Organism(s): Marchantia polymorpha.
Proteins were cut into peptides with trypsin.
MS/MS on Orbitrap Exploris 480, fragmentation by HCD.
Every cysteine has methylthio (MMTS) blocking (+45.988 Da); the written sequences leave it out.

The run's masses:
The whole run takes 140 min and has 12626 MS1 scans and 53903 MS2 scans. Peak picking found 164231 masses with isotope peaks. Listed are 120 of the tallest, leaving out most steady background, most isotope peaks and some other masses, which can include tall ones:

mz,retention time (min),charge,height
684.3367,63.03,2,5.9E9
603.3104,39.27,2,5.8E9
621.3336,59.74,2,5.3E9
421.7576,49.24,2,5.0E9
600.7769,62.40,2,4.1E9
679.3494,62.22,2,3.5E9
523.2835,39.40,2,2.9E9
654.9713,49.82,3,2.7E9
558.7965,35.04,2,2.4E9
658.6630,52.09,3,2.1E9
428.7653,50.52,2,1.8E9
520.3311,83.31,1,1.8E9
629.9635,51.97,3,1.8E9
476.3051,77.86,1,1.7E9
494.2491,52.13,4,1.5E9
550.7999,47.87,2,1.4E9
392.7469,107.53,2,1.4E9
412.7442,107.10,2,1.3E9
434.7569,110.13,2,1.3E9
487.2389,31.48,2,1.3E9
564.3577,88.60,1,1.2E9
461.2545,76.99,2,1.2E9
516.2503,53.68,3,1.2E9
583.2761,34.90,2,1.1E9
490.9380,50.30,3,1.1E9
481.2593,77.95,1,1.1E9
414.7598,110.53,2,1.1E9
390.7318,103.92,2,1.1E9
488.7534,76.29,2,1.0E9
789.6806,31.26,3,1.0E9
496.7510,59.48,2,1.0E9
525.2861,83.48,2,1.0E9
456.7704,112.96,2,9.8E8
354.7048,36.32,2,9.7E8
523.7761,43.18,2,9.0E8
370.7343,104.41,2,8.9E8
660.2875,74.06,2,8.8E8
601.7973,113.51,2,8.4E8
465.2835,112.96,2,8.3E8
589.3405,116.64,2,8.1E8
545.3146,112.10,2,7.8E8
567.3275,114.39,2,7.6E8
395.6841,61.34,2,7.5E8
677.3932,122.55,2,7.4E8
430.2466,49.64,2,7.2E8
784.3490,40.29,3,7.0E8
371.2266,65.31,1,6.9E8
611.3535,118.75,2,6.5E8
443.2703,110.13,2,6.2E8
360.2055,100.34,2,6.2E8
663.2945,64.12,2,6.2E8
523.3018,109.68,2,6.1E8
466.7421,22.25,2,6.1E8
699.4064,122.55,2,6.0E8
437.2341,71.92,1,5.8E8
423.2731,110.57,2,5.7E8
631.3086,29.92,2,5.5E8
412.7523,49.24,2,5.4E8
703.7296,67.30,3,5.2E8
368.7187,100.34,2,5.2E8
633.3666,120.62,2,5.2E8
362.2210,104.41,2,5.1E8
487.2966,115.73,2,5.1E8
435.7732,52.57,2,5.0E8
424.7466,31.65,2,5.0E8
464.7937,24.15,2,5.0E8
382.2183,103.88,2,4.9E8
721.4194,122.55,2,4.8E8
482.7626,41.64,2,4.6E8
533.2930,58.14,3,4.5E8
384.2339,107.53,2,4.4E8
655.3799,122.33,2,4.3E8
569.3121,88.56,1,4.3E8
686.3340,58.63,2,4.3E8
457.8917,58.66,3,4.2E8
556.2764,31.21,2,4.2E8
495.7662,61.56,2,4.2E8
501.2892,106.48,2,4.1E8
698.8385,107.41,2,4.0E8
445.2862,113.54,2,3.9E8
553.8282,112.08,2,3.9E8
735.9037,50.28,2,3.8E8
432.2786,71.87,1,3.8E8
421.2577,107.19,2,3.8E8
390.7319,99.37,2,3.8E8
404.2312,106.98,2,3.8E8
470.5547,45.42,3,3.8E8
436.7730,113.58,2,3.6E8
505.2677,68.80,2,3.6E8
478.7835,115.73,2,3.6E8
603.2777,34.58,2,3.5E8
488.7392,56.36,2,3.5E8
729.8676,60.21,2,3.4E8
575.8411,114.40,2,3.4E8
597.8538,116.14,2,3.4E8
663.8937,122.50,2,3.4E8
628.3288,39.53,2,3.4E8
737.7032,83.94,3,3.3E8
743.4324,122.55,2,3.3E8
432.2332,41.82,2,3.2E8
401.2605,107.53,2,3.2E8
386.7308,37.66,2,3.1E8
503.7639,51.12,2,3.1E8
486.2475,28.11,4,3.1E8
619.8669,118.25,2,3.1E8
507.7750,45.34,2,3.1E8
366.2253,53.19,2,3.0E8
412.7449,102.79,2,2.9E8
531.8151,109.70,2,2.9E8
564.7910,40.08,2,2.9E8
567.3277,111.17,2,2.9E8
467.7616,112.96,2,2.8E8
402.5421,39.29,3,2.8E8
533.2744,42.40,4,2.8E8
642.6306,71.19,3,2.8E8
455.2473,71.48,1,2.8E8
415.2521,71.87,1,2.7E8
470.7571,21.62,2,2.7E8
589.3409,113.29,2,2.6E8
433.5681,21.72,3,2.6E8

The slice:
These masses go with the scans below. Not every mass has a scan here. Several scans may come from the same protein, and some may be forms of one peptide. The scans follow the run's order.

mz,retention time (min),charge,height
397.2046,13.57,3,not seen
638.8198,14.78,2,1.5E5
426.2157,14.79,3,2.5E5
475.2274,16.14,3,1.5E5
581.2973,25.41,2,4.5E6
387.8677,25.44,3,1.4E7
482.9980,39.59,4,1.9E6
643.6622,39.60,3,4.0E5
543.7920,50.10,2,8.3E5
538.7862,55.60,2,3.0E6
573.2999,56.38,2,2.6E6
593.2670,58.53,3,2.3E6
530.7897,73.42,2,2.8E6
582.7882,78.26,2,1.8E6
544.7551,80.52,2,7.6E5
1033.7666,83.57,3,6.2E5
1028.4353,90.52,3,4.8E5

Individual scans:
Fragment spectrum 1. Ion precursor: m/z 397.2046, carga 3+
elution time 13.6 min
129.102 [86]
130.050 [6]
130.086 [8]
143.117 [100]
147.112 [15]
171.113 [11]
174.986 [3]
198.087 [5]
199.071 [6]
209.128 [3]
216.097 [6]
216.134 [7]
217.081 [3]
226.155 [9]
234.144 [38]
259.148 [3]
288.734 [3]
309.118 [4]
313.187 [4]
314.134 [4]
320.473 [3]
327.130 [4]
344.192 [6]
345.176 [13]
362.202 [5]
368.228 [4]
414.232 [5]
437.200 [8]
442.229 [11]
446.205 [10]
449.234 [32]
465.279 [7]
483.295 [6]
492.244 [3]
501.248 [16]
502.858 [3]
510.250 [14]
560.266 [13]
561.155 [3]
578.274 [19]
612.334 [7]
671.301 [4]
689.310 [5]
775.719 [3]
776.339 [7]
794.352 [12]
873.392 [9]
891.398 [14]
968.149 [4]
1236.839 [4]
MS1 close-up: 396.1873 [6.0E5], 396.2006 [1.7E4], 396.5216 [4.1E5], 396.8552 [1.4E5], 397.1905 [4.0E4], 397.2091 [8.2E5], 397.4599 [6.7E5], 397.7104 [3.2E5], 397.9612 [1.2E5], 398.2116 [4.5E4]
Ions assigned: a2 = 143.117 | y1-H2O = 129.102 | y2 = 234.144 | y4 = 449.234 | y5 = 578.274 | y9-H2O^2 = 501.248 | y1 = 147.112 | y8 = 891.398 | y9^2 = 510.250 | y3-NH3 = 345.176 | y5-H2O = 560.266 | y7 = 794.352 | KPSE internal = 442.229 | b2 = 171.113 | y8^2 = 446.205 | y8-H2O = 873.392 | KP internal = 226.155 | y1-NH3 = 130.086 | y8-H2O^2 = 437.200 | y2-H2O = 216.134 | b5-H2O = 465.279 | y7-H2O = 776.339 | b6 = 612.334 | SQ internal = 216.097 | SE-H2O internal = 199.071 | y3-H2O = 344.192 | b5 = 483.295 | y3 = 362.202 | SQ-H2O internal = 198.087 | y6-H2O = 689.310 | PSE internal = 314.134 | KPS internal = 313.187 | SE internal = 217.081
Matches:
- GLKPSEESQSK: very strong

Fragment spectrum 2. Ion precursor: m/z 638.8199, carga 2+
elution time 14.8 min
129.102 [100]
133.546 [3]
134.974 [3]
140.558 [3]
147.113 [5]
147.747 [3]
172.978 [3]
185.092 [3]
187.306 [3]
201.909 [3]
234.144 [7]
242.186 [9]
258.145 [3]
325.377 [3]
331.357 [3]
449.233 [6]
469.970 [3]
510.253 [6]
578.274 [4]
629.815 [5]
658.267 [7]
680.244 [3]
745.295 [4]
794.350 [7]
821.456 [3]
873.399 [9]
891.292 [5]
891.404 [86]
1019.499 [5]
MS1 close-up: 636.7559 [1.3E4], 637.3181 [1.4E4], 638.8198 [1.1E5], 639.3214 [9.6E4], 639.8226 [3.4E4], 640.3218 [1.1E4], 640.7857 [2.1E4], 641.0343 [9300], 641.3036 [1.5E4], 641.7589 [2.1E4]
Compared with scan 1, the neutral mass is about 87.03 Da heavier. Recurring here: that scan's y1, y2, y4, y5, y7, y8 and y9^2. Moved by the same mass: scan 1's b2 to 258.145 (b3 here).
Ions assigned: y1-H2O = 129.102 | y8 = 891.404 | y8-H2O = 873.399 | LK internal = 242.186 | PSEESQ internal = 658.267 | y2 = 234.144 | y7 = 794.350 | y9^2 = 510.253 | y4 = 449.233 | y9 = 1019.499 | y1 = 147.113 | p-H2O^2 = 629.815 | y5 = 578.274 | PS internal = 185.092 | b3 = 258.145
Matches:
- SGLKPSEESQSK: very strong

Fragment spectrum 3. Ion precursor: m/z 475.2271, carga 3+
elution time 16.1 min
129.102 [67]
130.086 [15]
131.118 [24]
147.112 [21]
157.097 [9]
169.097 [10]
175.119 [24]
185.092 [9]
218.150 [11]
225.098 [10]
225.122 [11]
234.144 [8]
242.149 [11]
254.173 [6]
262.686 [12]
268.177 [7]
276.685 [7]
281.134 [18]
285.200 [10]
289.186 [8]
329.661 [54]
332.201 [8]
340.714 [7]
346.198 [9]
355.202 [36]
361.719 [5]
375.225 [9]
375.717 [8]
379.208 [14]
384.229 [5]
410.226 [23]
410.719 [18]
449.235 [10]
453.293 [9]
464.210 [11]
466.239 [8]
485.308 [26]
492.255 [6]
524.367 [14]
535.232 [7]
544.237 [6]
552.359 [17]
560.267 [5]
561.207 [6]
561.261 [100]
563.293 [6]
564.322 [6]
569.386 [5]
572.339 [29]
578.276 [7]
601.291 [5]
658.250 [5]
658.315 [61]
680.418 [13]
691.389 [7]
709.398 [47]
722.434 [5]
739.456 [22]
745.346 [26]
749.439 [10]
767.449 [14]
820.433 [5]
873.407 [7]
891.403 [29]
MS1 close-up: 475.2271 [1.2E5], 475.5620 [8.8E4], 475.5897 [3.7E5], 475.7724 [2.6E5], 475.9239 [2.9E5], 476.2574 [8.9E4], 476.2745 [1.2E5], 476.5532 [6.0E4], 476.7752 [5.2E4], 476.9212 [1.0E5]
Relative to scan 2, the neutral mass is about 147.03 Da heavier. Shared peaks include that scan's y1, y2, y4, y5 and y8.
Ions assigned: y1-H2O = 129.102 | y8 = 891.403 | y1 = 147.112 | y1-NH3 = 130.086 | y4^2 = 225.122 | y4 = 449.235 | y2 = 234.144 | y5 = 578.276 | y5-H2O = 560.267
Matches:
- M(ox)SGLKPSEESQSK: moderate

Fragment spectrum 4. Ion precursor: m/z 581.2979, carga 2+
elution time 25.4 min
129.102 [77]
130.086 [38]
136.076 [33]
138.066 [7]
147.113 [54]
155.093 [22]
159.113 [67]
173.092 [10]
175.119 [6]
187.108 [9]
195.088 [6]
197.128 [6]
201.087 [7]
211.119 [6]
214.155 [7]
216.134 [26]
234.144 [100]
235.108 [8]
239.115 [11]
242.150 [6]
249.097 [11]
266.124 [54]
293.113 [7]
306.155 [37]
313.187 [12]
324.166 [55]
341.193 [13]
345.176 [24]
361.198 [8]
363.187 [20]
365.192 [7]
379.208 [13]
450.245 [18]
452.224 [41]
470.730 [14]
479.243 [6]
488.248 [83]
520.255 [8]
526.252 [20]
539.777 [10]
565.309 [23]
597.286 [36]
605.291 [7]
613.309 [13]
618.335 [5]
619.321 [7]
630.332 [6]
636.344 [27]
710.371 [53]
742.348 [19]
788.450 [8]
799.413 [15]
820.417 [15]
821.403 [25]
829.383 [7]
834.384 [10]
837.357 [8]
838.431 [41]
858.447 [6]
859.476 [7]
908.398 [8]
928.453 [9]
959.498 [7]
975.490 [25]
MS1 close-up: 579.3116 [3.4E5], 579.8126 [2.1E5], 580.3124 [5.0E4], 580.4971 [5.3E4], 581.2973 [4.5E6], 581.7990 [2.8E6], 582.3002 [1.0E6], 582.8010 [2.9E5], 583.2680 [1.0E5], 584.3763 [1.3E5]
Ions assigned: y2 = 234.144 | y8^2 = 488.248 | y1-H2O = 129.102 | a2 = 159.113 | b3 = 324.166 | y1 = 147.113 | HQ internal = 266.124 | y6 = 710.371 | y7 = 838.431 | b4 = 452.224 | y1-NH3 = 130.086 | b3-H2O = 306.155 | y5 = 597.286 | imm(Y) = 136.076 | b6 = 636.344 | y2-H2O = 216.134 | y8 = 975.490 | y7-NH3 = 821.403 | y3-H2O = 345.176 | b5 = 565.309 | y4 = 526.252 | y3 = 363.187 | HQIA internal = 450.245 | y7-H2O = 820.417 | b7 = 799.413 | HQI internal = 379.208 | QIA internal = 313.187 | b8 = 928.453 | b2 = 187.108 | AY internal = 235.108 | YE internal = 293.113 | b6-NH3 = 619.321 | QI-CO internal = 214.155 | VHQ internal = 365.192 | QI internal = 242.150 | y8-H2O^2 = 479.243 | b6-H2O = 618.335
Matches:
- SVHQIAYESK: very strong

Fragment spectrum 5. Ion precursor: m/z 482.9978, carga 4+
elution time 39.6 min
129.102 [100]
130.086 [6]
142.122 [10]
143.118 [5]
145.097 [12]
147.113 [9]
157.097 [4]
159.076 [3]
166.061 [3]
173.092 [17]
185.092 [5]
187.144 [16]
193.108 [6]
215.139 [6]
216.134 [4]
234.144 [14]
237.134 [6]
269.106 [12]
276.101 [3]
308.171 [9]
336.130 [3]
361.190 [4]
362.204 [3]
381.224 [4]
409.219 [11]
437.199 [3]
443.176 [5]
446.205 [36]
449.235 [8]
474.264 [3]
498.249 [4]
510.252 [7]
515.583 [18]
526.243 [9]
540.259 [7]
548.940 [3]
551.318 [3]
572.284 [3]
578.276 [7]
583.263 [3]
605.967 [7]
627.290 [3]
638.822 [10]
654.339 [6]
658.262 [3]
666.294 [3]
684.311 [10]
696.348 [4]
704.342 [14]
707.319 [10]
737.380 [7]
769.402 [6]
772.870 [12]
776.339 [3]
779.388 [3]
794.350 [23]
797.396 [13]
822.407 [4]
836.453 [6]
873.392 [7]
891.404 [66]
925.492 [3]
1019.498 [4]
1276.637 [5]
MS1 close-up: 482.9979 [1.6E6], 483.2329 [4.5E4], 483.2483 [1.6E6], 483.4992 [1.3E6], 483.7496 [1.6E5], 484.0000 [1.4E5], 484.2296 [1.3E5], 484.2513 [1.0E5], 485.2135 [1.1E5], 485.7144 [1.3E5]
Relative to scan 2, this peptide measures about 652.34 Da heavier. Shared peaks include scan 2's y1, y2, y4, y5, y7, y8, y9 and y9^2.
Ions assigned: y1-H2O = 129.102 | y8 = 891.404 | y8^2 = 446.205 | y7 = 794.350 | y14^3 = 515.583 | y3-NH3^2 = 173.092 | a2 = 187.144 | y13^2 = 704.342 | y2 = 234.144 | b8 = 797.396 | y14^2 = 772.870 | HM internal = 269.106 | TAVH internal = 409.219 | y12^2 = 638.822 | y6 = 707.319 | y1 = 147.113 | AVH internal = 308.171 | y4 = 449.235 | y5 = 578.276 | y8-H2O = 873.392 | y9^2 = 510.252 | y17^3 = 605.967 | a8 = 769.402 | VH internal = 237.134 | y1-NH3 = 130.086 | b2 = 215.139 | PS internal = 185.092 | y12 = 1276.637 | PSEE internal = 443.176 | y9 = 1019.498 | PS-CO internal = 157.097 | y15^2 = 822.407 | y2-H2O = 216.134 | MSG internal = 276.101 | y8-H2O^2 = 437.199 | y7-H2O = 776.339 | y16^3 = 572.284 | b8-H2O = 779.388 | y3 = 362.204
Matches:
- ITAVHMSGLKPSEESQSK: very strong

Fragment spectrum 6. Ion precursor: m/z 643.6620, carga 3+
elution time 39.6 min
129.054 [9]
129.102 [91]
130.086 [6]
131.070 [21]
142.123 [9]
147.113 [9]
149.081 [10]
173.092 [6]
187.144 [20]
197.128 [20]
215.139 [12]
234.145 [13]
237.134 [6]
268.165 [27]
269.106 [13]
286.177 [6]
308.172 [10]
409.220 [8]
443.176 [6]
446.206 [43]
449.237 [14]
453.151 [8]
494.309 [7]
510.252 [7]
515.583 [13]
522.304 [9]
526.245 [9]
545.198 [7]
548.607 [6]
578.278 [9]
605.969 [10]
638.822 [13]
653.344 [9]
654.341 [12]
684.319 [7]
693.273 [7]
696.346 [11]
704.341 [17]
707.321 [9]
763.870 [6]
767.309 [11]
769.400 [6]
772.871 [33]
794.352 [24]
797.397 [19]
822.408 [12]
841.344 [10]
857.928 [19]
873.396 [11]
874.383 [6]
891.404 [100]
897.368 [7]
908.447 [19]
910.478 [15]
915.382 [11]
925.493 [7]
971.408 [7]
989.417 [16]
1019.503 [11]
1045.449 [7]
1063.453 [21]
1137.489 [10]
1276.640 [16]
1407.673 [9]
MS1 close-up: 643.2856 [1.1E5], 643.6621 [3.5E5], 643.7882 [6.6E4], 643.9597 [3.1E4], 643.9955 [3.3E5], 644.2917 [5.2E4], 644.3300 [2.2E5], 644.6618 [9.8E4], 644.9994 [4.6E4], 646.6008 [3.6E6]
The same neutral mass as scan 5, in a different charge state and at about the same time. Recurring here: scan 5's y9, y9^2, y12, y12^2, y13^2, y14^2, y15^2 and y17^3.
Ions assigned: y8 = 891.404 | y1-H2O = 129.102 | y8^2 = 446.206 | y14^2 = 772.871 | b3-H2O = 268.165 | y7 = 794.352 | a2 = 187.144 | b2-H2O = 197.128 | b8 = 797.397 | y16^2 = 857.928 | y17^2 = 908.447 | y13^2 = 704.341 | y12 = 1276.640 | b9 = 910.478 | y4 = 449.237 | HM internal = 269.106 | y2 = 234.145 | y12^2 = 638.822 | b2 = 215.139 | y15^2 = 822.408 | y8-H2O = 873.396 | y9 = 1019.503 | AVH internal = 308.172 | y17^3 = 605.969 | y1 = 147.113 | y5 = 578.278 | y13 = 1407.673 | y6 = 707.321 | b5 = 522.304 | b6 = 653.344 | TAVH internal = 409.220 | y9^2 = 510.252 | a5 = 494.309 | y15^3 = 548.607 | y8-NH3 = 874.383 | PSEE internal = 443.176 | b3 = 286.177 | y14-H2O^2 = 763.870 | y1-NH3 = 130.086 | a8 = 769.400 | VH internal = 237.134 | y3-NH3^2 = 173.092
Matches:
- ITAVHMSGLKPSEESQSK: very strong

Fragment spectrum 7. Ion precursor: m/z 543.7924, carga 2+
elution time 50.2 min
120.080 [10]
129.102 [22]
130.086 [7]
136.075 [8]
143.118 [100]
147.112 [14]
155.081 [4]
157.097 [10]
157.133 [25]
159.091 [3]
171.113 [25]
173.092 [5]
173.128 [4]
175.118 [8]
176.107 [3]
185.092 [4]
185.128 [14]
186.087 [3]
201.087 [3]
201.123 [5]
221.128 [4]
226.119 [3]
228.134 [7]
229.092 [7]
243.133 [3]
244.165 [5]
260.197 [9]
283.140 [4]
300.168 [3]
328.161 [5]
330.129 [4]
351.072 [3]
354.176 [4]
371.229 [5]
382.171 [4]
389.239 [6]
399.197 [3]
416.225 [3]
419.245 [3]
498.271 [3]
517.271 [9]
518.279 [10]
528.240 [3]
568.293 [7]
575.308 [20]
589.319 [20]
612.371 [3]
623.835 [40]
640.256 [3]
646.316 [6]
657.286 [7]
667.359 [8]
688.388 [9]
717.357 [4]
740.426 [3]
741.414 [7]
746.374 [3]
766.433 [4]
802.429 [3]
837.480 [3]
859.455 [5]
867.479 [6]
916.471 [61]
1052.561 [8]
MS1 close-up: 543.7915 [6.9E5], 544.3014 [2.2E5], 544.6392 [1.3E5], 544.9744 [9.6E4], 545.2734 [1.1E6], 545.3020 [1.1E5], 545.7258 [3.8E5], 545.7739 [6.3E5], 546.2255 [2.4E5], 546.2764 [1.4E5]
Ions assigned: a2 = 143.118 | y9 = 916.471 | b2 = 171.113 | y1-H2O = 129.102 | y5 = 589.319 | y1 = 147.112 | y4 = 518.279 | VG internal = 157.097 | y2 = 260.197 | y6 = 688.388 | y1-NH3 = 130.086 | GGN internal = 229.092 | b3 = 228.134 | y3 = 389.239 | AE-CO internal = 173.092 | y8 = 859.455 | VGGN internal = 328.161 | y3-H2O = 371.229 | b5-NH3 = 382.171 | AEE internal = 330.129 | AE internal = 201.087 | y7 = 802.429 | b5 = 399.197 | b6 = 498.271 | EL internal = 243.133
Matches:
- AVGGNVAEELK: very strong

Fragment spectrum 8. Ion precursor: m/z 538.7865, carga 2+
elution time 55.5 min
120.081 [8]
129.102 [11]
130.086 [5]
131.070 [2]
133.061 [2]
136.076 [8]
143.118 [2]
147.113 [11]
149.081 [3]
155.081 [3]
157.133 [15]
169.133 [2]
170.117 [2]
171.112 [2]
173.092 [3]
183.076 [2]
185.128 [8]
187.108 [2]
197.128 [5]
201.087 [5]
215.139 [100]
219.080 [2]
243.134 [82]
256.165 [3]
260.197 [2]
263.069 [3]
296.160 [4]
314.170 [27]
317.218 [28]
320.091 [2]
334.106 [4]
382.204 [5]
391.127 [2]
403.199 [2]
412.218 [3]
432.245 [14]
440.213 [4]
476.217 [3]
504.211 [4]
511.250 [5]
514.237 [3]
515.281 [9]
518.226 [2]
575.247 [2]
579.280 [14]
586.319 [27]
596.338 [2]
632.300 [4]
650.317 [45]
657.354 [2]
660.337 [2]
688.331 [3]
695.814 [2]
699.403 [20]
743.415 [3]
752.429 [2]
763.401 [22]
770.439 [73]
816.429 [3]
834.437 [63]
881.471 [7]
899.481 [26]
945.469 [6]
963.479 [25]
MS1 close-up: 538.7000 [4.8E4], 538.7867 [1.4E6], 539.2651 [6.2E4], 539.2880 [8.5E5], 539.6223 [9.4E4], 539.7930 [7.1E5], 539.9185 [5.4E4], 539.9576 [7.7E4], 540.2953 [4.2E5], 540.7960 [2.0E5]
Ions assigned: a2 = 215.139 | b2 = 243.134 | y8-CH4SO = 770.439 | y8 = 834.437 | y6 = 650.317 | y3 = 317.218 | y6-CH4SO = 586.319 | b3 = 314.170 | y9-CH4SO = 899.481 | y9 = 963.479 | y7 = 763.401 | y7-CH4SO = 699.403 | AL-CO internal = 157.133 | y5 = 579.280 | y4 = 432.245 | y1 = 147.113 | y1-H2O = 129.102 | y5-CH4SO = 515.281 | AL internal = 185.128 | y9-H2O = 945.469 | EA internal = 201.087 | y1-NH3 = 130.086 | y7^2 = 382.204 | b3-H2O = 296.160 | y6-H2O = 632.300 | AM(ox)D internal = 334.106 | ALA internal = 256.165 | EA-CO internal = 173.092 | M(ox)D internal = 263.069 | y8-H2O = 816.429 | y2 = 260.197 | AM(ox) internal = 219.080 | ALAM(ox) internal = 403.199 | AM(ox)DG internal = 391.127 | M(ox)DG internal = 320.091 | GL-CO internal = 143.118 | GL internal = 171.112 | EA-H2O internal = 183.076
Matches:
- IEALAM(ox)DGLK: very strong

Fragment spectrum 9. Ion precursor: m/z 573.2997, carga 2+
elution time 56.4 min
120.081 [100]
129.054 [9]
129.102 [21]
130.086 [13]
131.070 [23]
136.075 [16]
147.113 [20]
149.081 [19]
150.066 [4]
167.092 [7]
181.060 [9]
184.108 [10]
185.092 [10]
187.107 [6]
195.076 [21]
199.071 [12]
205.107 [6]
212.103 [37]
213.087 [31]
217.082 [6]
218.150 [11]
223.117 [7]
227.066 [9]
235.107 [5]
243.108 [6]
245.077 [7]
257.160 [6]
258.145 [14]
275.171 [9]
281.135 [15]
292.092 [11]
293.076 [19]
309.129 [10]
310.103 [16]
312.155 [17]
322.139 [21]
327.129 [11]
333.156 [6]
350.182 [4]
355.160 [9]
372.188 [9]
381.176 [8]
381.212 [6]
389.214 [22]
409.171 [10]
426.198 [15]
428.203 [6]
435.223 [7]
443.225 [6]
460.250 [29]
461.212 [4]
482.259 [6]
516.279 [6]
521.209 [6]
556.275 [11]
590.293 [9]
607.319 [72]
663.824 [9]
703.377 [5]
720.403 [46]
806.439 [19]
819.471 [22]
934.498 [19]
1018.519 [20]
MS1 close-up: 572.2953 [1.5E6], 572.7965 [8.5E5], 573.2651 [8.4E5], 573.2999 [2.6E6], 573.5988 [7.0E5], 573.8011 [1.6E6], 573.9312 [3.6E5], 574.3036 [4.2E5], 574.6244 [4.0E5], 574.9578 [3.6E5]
Ions assigned: imm(F) = 120.081 | y5 = 607.319 | y6 = 720.403 | b2 = 212.103 | PD internal = 213.087 | y4 = 460.250 | y7 = 819.471 | y3 = 389.214 | b2-NH3 = 195.076 | y1-H2O = 129.102 | y1 = 147.113 | y8 = 934.498 | PDV internal = 312.155 | b3-NH3 = 310.103 | b4 = 426.198 | y2-NH3 = 258.145 | y1-NH3 = 130.086 | b3 = 327.129 | PD-CO internal = 185.092 | a2 = 184.108 | b4-NH3 = 409.171 | y3-NH3 = 372.188 | y5-NH3 = 590.293 | y2 = 275.171 | y2-H2O = 257.160 | NQ internal = 243.108 | FAN internal = 333.156 | y9^2 = 516.279 | y4-NH3 = 443.225 | y6-NH3 = 703.377 | FANQ internal = 461.212
Matches:
- NPDVIFANQK: very strong

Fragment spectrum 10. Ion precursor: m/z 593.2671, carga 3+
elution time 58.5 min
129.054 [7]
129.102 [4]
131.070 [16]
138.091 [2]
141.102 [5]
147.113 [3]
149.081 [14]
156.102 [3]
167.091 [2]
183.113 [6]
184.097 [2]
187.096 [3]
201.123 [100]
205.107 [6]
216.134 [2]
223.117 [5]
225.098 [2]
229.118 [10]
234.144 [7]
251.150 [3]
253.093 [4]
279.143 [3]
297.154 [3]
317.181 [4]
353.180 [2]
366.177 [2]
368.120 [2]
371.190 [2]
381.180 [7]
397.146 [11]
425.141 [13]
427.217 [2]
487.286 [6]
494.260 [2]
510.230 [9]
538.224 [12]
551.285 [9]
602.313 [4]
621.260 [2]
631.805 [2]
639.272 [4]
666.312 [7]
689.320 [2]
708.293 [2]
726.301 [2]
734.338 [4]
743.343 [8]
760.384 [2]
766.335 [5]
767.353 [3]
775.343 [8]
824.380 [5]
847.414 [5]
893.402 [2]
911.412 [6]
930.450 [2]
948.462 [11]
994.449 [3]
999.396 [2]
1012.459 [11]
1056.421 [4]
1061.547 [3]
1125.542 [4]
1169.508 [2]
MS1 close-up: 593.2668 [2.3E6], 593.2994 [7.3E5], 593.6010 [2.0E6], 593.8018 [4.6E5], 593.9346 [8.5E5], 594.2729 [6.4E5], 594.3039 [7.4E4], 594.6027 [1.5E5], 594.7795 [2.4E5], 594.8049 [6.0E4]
Ions assigned: a2 = 201.123 | GDDH internal = 425.141 | y10 = 1012.459 | y10-CH4SO = 948.462 | b2 = 229.118 | y5 = 551.285 | y15^2 = 775.343 | y15-CH4SO^2 = 743.343 | y2 = 234.144 | y3 = 381.180 | y6 = 666.312 | y9 = 911.412 | y5-CH4SO = 487.286 | b7 = 766.335 | y9-CH4SO = 847.414 | y8 = 824.380 | DH internal = 253.093 | y6-CH4SO = 602.313 | y1-H2O = 129.102 | y11 = 1125.542 | y3-CH4SO = 317.181 | y1 = 147.113 | y11-CH4SO = 1061.547 | y10-H2O = 994.449 | HL internal = 251.150 | y7 = 767.353 | y8-CH4SO = 760.384 | y12^2 = 631.805 | y2-H2O = 216.134 | DHL internal = 366.177 | DDH internal = 368.120 | y13^2 = 689.320 | DH-CO internal = 225.098 | y9-H2O = 893.402 | y4 = 494.260
Matches:
- DLGDDHLTSGTDGLM(ox)SK: very strong

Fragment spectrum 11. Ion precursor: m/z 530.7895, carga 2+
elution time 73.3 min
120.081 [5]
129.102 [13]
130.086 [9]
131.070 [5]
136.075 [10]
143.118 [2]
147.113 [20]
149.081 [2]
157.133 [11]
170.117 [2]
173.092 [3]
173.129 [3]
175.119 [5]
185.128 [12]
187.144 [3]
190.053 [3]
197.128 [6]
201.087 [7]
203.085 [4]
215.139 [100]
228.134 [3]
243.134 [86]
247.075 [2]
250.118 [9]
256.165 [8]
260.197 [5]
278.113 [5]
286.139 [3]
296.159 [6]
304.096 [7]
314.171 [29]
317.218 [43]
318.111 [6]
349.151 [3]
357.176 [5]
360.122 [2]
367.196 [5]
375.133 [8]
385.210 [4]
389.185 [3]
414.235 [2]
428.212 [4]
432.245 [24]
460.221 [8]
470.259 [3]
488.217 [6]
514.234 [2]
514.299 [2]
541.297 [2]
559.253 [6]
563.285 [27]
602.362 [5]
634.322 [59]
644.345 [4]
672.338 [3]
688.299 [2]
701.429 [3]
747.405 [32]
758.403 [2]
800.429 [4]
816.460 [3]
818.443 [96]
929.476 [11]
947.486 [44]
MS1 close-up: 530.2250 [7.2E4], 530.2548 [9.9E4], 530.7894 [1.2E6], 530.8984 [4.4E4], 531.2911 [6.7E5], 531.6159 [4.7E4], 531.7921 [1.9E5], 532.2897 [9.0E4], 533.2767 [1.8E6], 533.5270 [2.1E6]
Against scan 8, the neutral mass is about 15.99 Da lighter. The peaks in common include scan 8's b2, b3, y1, y2, y3 and y4. Moved by the same mass: that scan's y5 to 563.285, y6 to 634.322, y7 to 747.405, y8 to 818.443, y9 to 947.486.
Ions assigned: a2 = 215.139 | y8 = 818.443 | b2 = 243.134 | y6 = 634.322 | y9 = 947.486 | y3 = 317.218 | y7 = 747.405 | b3 = 314.171 | y5 = 563.285 | y4 = 432.245 | y1 = 147.113 | y1-H2O = 129.102 | AL internal = 185.128 | y9-H2O = 929.476 | AL-CO internal = 157.133 | y1-NH3 = 130.086 | ALA internal = 256.165 | AMDG internal = 375.133 | EA internal = 201.087 | MDG internal = 304.096 | b3-H2O = 296.159 | AMD internal = 318.111 | y2 = 260.197 | AM internal = 203.085 | EALA internal = 385.210 | y8-H2O = 800.429 | EA-CO internal = 173.092 | DGL internal = 286.139 | MD internal = 247.075 | y4-H2O = 414.235
Matches:
- IEALAMDGLK: very strong

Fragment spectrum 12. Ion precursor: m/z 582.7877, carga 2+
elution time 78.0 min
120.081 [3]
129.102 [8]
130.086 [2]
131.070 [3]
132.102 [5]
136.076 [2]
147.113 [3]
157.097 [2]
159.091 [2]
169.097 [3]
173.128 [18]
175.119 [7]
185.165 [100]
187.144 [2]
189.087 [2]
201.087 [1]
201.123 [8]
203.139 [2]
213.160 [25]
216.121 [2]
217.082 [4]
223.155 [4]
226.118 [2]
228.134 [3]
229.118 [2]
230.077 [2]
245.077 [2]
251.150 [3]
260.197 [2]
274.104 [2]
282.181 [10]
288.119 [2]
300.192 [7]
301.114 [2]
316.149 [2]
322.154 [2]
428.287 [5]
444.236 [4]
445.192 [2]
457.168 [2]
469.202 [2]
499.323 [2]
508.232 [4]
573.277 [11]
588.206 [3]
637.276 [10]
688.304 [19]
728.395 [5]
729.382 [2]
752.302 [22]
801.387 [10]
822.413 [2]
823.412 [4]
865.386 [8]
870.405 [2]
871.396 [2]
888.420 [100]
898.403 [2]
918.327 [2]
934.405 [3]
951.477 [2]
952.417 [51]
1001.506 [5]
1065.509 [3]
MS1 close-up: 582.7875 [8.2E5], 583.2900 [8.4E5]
Ions assigned: a2 = 185.165 | y7-CH4SO = 888.420 | y7 = 952.417 | b2 = 213.160 | y5 = 752.302 | y5-CH4SO = 688.304 | IS-CO internal = 173.128 | y4-CH4SO = 573.277 | b3-H2O = 282.181 | y4 = 637.276 | y6-CH4SO = 801.387 | IS internal = 201.123 | y6 = 865.386 | y1 = 175.119 | b3 = 300.192 | y8-CH4SO = 1001.506 | DE-CO internal = 217.082 | y3-CH4SO = 444.236 | y3 = 508.232 | y8 = 1065.509 | y7-H2O = 934.405 | ID internal = 229.118 | imm(W) = 159.091 | y2 = 322.154 | SID internal = 316.149 | DE internal = 245.077 | SIDE internal = 445.192
Matches:
- VISIDEWM(ox)R: very strong

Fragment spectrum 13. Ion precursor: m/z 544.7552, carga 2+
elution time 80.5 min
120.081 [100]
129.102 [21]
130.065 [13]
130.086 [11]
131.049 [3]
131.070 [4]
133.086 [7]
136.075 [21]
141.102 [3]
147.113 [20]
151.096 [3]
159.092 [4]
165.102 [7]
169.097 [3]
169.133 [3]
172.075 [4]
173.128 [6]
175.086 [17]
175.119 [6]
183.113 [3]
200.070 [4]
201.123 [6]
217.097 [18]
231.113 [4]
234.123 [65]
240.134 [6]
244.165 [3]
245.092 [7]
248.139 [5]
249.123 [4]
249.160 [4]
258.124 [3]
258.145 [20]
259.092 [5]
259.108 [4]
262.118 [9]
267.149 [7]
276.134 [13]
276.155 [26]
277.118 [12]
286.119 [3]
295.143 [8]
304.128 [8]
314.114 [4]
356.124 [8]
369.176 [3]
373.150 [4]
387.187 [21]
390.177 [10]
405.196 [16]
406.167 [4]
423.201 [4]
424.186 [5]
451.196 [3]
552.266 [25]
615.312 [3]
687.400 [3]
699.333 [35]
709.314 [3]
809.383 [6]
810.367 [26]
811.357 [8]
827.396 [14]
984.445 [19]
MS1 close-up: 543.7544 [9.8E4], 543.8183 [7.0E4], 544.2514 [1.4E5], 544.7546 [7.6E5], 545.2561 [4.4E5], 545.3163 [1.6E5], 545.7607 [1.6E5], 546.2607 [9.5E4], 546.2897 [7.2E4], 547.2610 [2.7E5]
Ions assigned: imm(F) = 120.081 | a2 = 234.123 | y5 = 699.333 | y2 = 276.155 | y6-NH3 = 810.367 | y4 = 552.266 | y1-H2O = 129.102 | y3-H2O = 387.187 | y2-H2O = 258.145 | y1 = 147.113 | y3 = 405.196 | y6 = 827.396 | FQ internal = 276.134 | FE internal = 277.118 | y1-NH3 = 130.086 | b3 = 390.177 | b2 = 262.118 | FF internal = 295.143 | b2-NH3 = 245.092 | FF-CO internal = 267.149 | y6-H2O = 809.383 | FQ-CO internal = 248.139 | FFE internal = 424.186 | EE internal = 259.092 | FQF internal = 423.201 | b3-NH3 = 373.150 | FE-CO internal = 249.123 | FE-H2O internal = 259.108
Matches:
- NFQFFEEK: very strong

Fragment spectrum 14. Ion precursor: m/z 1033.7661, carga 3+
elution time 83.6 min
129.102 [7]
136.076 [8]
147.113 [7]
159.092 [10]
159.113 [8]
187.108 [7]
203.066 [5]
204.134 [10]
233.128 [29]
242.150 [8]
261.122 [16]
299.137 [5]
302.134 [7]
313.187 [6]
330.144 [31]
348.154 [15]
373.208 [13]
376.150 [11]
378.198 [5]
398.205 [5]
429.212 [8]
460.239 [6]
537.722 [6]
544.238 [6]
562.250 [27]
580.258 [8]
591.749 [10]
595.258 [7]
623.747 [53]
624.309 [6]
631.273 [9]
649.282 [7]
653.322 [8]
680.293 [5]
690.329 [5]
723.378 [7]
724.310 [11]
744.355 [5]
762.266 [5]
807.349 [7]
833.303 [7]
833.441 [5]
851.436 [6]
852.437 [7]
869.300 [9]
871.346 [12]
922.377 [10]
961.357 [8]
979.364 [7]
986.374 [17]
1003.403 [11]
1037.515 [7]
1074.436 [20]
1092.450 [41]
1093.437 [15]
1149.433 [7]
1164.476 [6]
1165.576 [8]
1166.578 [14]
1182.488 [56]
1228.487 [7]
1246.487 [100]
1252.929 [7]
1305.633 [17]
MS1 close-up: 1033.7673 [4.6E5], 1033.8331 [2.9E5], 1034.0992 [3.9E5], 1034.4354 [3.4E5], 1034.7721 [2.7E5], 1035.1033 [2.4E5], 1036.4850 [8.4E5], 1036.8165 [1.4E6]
Ions assigned: y12 = 1246.487 | y12-CH4SO = 1182.488 | y12^2 = 623.747 | b10 = 1092.450 | PYS-H2O internal = 330.144 | PY-CO internal = 233.128 | y6-H2O = 562.250 | b10-H2O = 1074.436 | y10 = 986.374 | PY internal = 261.122 | PYS internal = 348.154 | y9 = 871.346 | PYD internal = 376.150 | b9-H2O = 1003.403 | y8 = 724.310 | y12-CH4SO^2 = 591.749 | y10-CH4SO = 922.377 | y2 = 204.134 | b2 = 242.150 | imm(Y) = 136.076 | y6 = 580.258 | ETA internal = 302.134 | y9-CH4SO = 807.349 | y2-NH3 = 187.108 | y1 = 147.113 | y11 = 1149.433 | y1-H2O = 129.102 | y12-H2O = 1228.487 | y7-H2O = 649.282 | b3 = 313.187 | y4 = 378.198 | y13^2 = 680.293 | DS internal = 203.066
Matches:
- IQADM(ox)TDETAPYSVDSLPYDM(ox)GSSDSSGK: strong

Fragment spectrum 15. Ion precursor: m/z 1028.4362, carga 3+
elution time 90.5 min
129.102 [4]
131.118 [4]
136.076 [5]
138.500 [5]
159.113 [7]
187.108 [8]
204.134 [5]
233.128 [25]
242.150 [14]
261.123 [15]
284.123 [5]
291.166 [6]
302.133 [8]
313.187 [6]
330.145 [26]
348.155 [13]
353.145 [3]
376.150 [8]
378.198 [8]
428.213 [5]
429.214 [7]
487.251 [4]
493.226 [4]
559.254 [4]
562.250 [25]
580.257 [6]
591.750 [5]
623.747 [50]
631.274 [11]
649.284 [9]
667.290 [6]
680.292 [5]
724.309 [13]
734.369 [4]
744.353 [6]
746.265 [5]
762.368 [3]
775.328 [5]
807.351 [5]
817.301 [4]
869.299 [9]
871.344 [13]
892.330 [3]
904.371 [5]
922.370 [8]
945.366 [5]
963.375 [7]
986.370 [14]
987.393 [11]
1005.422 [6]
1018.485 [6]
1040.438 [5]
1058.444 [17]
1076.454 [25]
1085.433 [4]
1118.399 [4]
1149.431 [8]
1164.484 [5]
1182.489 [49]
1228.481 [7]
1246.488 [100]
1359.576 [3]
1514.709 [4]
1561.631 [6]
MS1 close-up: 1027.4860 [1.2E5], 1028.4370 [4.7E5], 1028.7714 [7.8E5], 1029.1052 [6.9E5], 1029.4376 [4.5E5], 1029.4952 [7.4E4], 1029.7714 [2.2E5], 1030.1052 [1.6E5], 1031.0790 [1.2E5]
Against scan 14, this peptide measures about 15.99 Da lighter. Shared peaks include scan 14's y6, y8, y9, y10, y11, y12, y12^2 and y13^2. Shifted by that mass: scan 14's b10 to 1076.454.
Ions assigned: y12 = 1246.488 | y12^2 = 623.747 | y12-CH4SO = 1182.489 | PYS-H2O internal = 330.145 | PY-CO internal = 233.128 | b10 = 1076.454 | y6-H2O = 562.250 | b10-H2O = 1058.444 | PY internal = 261.123 | b2 = 242.150 | y10 = 986.370 | y8 = 724.309 | PYS internal = 348.155 | y9 = 871.344 | y7-H2O = 649.284 | y4 = 378.198 | PYD internal = 376.150 | ETA internal = 302.133 | y11 = 1149.431 | y2-NH3 = 187.108 | y10-CH4SO = 922.370 | y12-H2O = 1228.481 | y15 = 1561.631 | y6 = 580.257 | y3 = 291.166 | y7 = 667.290 | b3 = 313.187 | b9 = 1005.422 | b4 = 428.213 | y2 = 204.134 | ETA-H2O internal = 284.123 | b8 = 904.371 | y12-CH4SO^2 = 591.750 | b7 = 775.328 | imm(Y) = 136.076 | y9-CH4SO = 807.351 | y13^2 = 680.292 | b5 = 559.254 | y5 = 493.226 | y11-CH4SO = 1085.433 | y1-H2O = 129.102 | y13 = 1359.576
Matches:
- IQADMTDETAPYSVDSLPYDM(ox)GSSDSSGK: very strong

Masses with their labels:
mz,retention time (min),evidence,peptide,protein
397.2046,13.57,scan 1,GLKPSEESQSK,LysM domain-containing protein (A0A176VD03)
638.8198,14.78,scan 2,SGLKPSEESQSK,LysM domain-containing protein (A0A176VD03)
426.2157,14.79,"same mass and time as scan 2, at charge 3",SGLKPSEESQSK,LysM domain-containing protein (A0A176VD03)
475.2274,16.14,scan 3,M(ox)SGLKPSEESQSK (uncertain),"LysM domain-containing protein (A0A176VD03), if the peptide is right"
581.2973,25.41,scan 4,SVHQIAYESK,LysM domain-containing protein (A0A176VD03)
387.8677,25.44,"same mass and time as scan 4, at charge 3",SVHQIAYESK,LysM domain-containing protein (A0A176VD03)
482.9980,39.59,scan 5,ITAVHMSGLKPSEESQSK,LysM domain-containing protein (A0A176VD03)
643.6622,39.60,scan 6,ITAVHMSGLKPSEESQSK,LysM domain-containing protein (A0A176VD03)
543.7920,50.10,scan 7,AVGGNVAEELK,Vacuolar protein sorting-associated protein 11 homolog (A0AAF6AX99)
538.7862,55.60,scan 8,IEALAM(ox)DGLK,LysM domain-containing protein (A0A176VD03)
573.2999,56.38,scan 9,NPDVIFANQK,LysM domain-containing protein (A0A176VD03)
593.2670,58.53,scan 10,DLGDDHLTSGTDGLM(ox)SK,LysM domain-containing protein (A0A176VD03)
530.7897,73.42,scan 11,IEALAMDGLK,LysM domain-containing protein (A0A176VD03)
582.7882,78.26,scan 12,VISIDEWM(ox)R,LysM domain-containing protein (A0A176VD03)
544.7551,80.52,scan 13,NFQFFEEK,Vacuolar protein sorting-associated protein 11 homolog (A0AAF6AX99)
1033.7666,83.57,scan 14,IQADM(ox)TDETAPYSVDSLPYDM(ox)GSSDSSGK,LysM domain-containing protein (A0A176VD03)
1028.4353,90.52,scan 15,IQADMTDETAPYSVDSLPYDM(ox)GSSDSSGK,LysM domain-containing protein (A0A176VD03)

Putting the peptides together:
- Scans 1, 2, 4, 5, 6, 8, 9, 10, 11, 12, 14 and 15: 9 peptides of LysM domain-containing protein (AXG93_4448s1050, A0A176VD03). These scans cover residues 1346-1355, 1430-1468, 1490-1515, 1647-1664 and 1747-1756 of its 1783 residues. Scan 3 may belong here too.
- Scans 7 and 13: 2 peptides of Vacuolar protein sorting-associated protein 11 homolog (Mp_3g04110, A0AAF6AX99). These scans cover residues 6-24 of its 998 residues.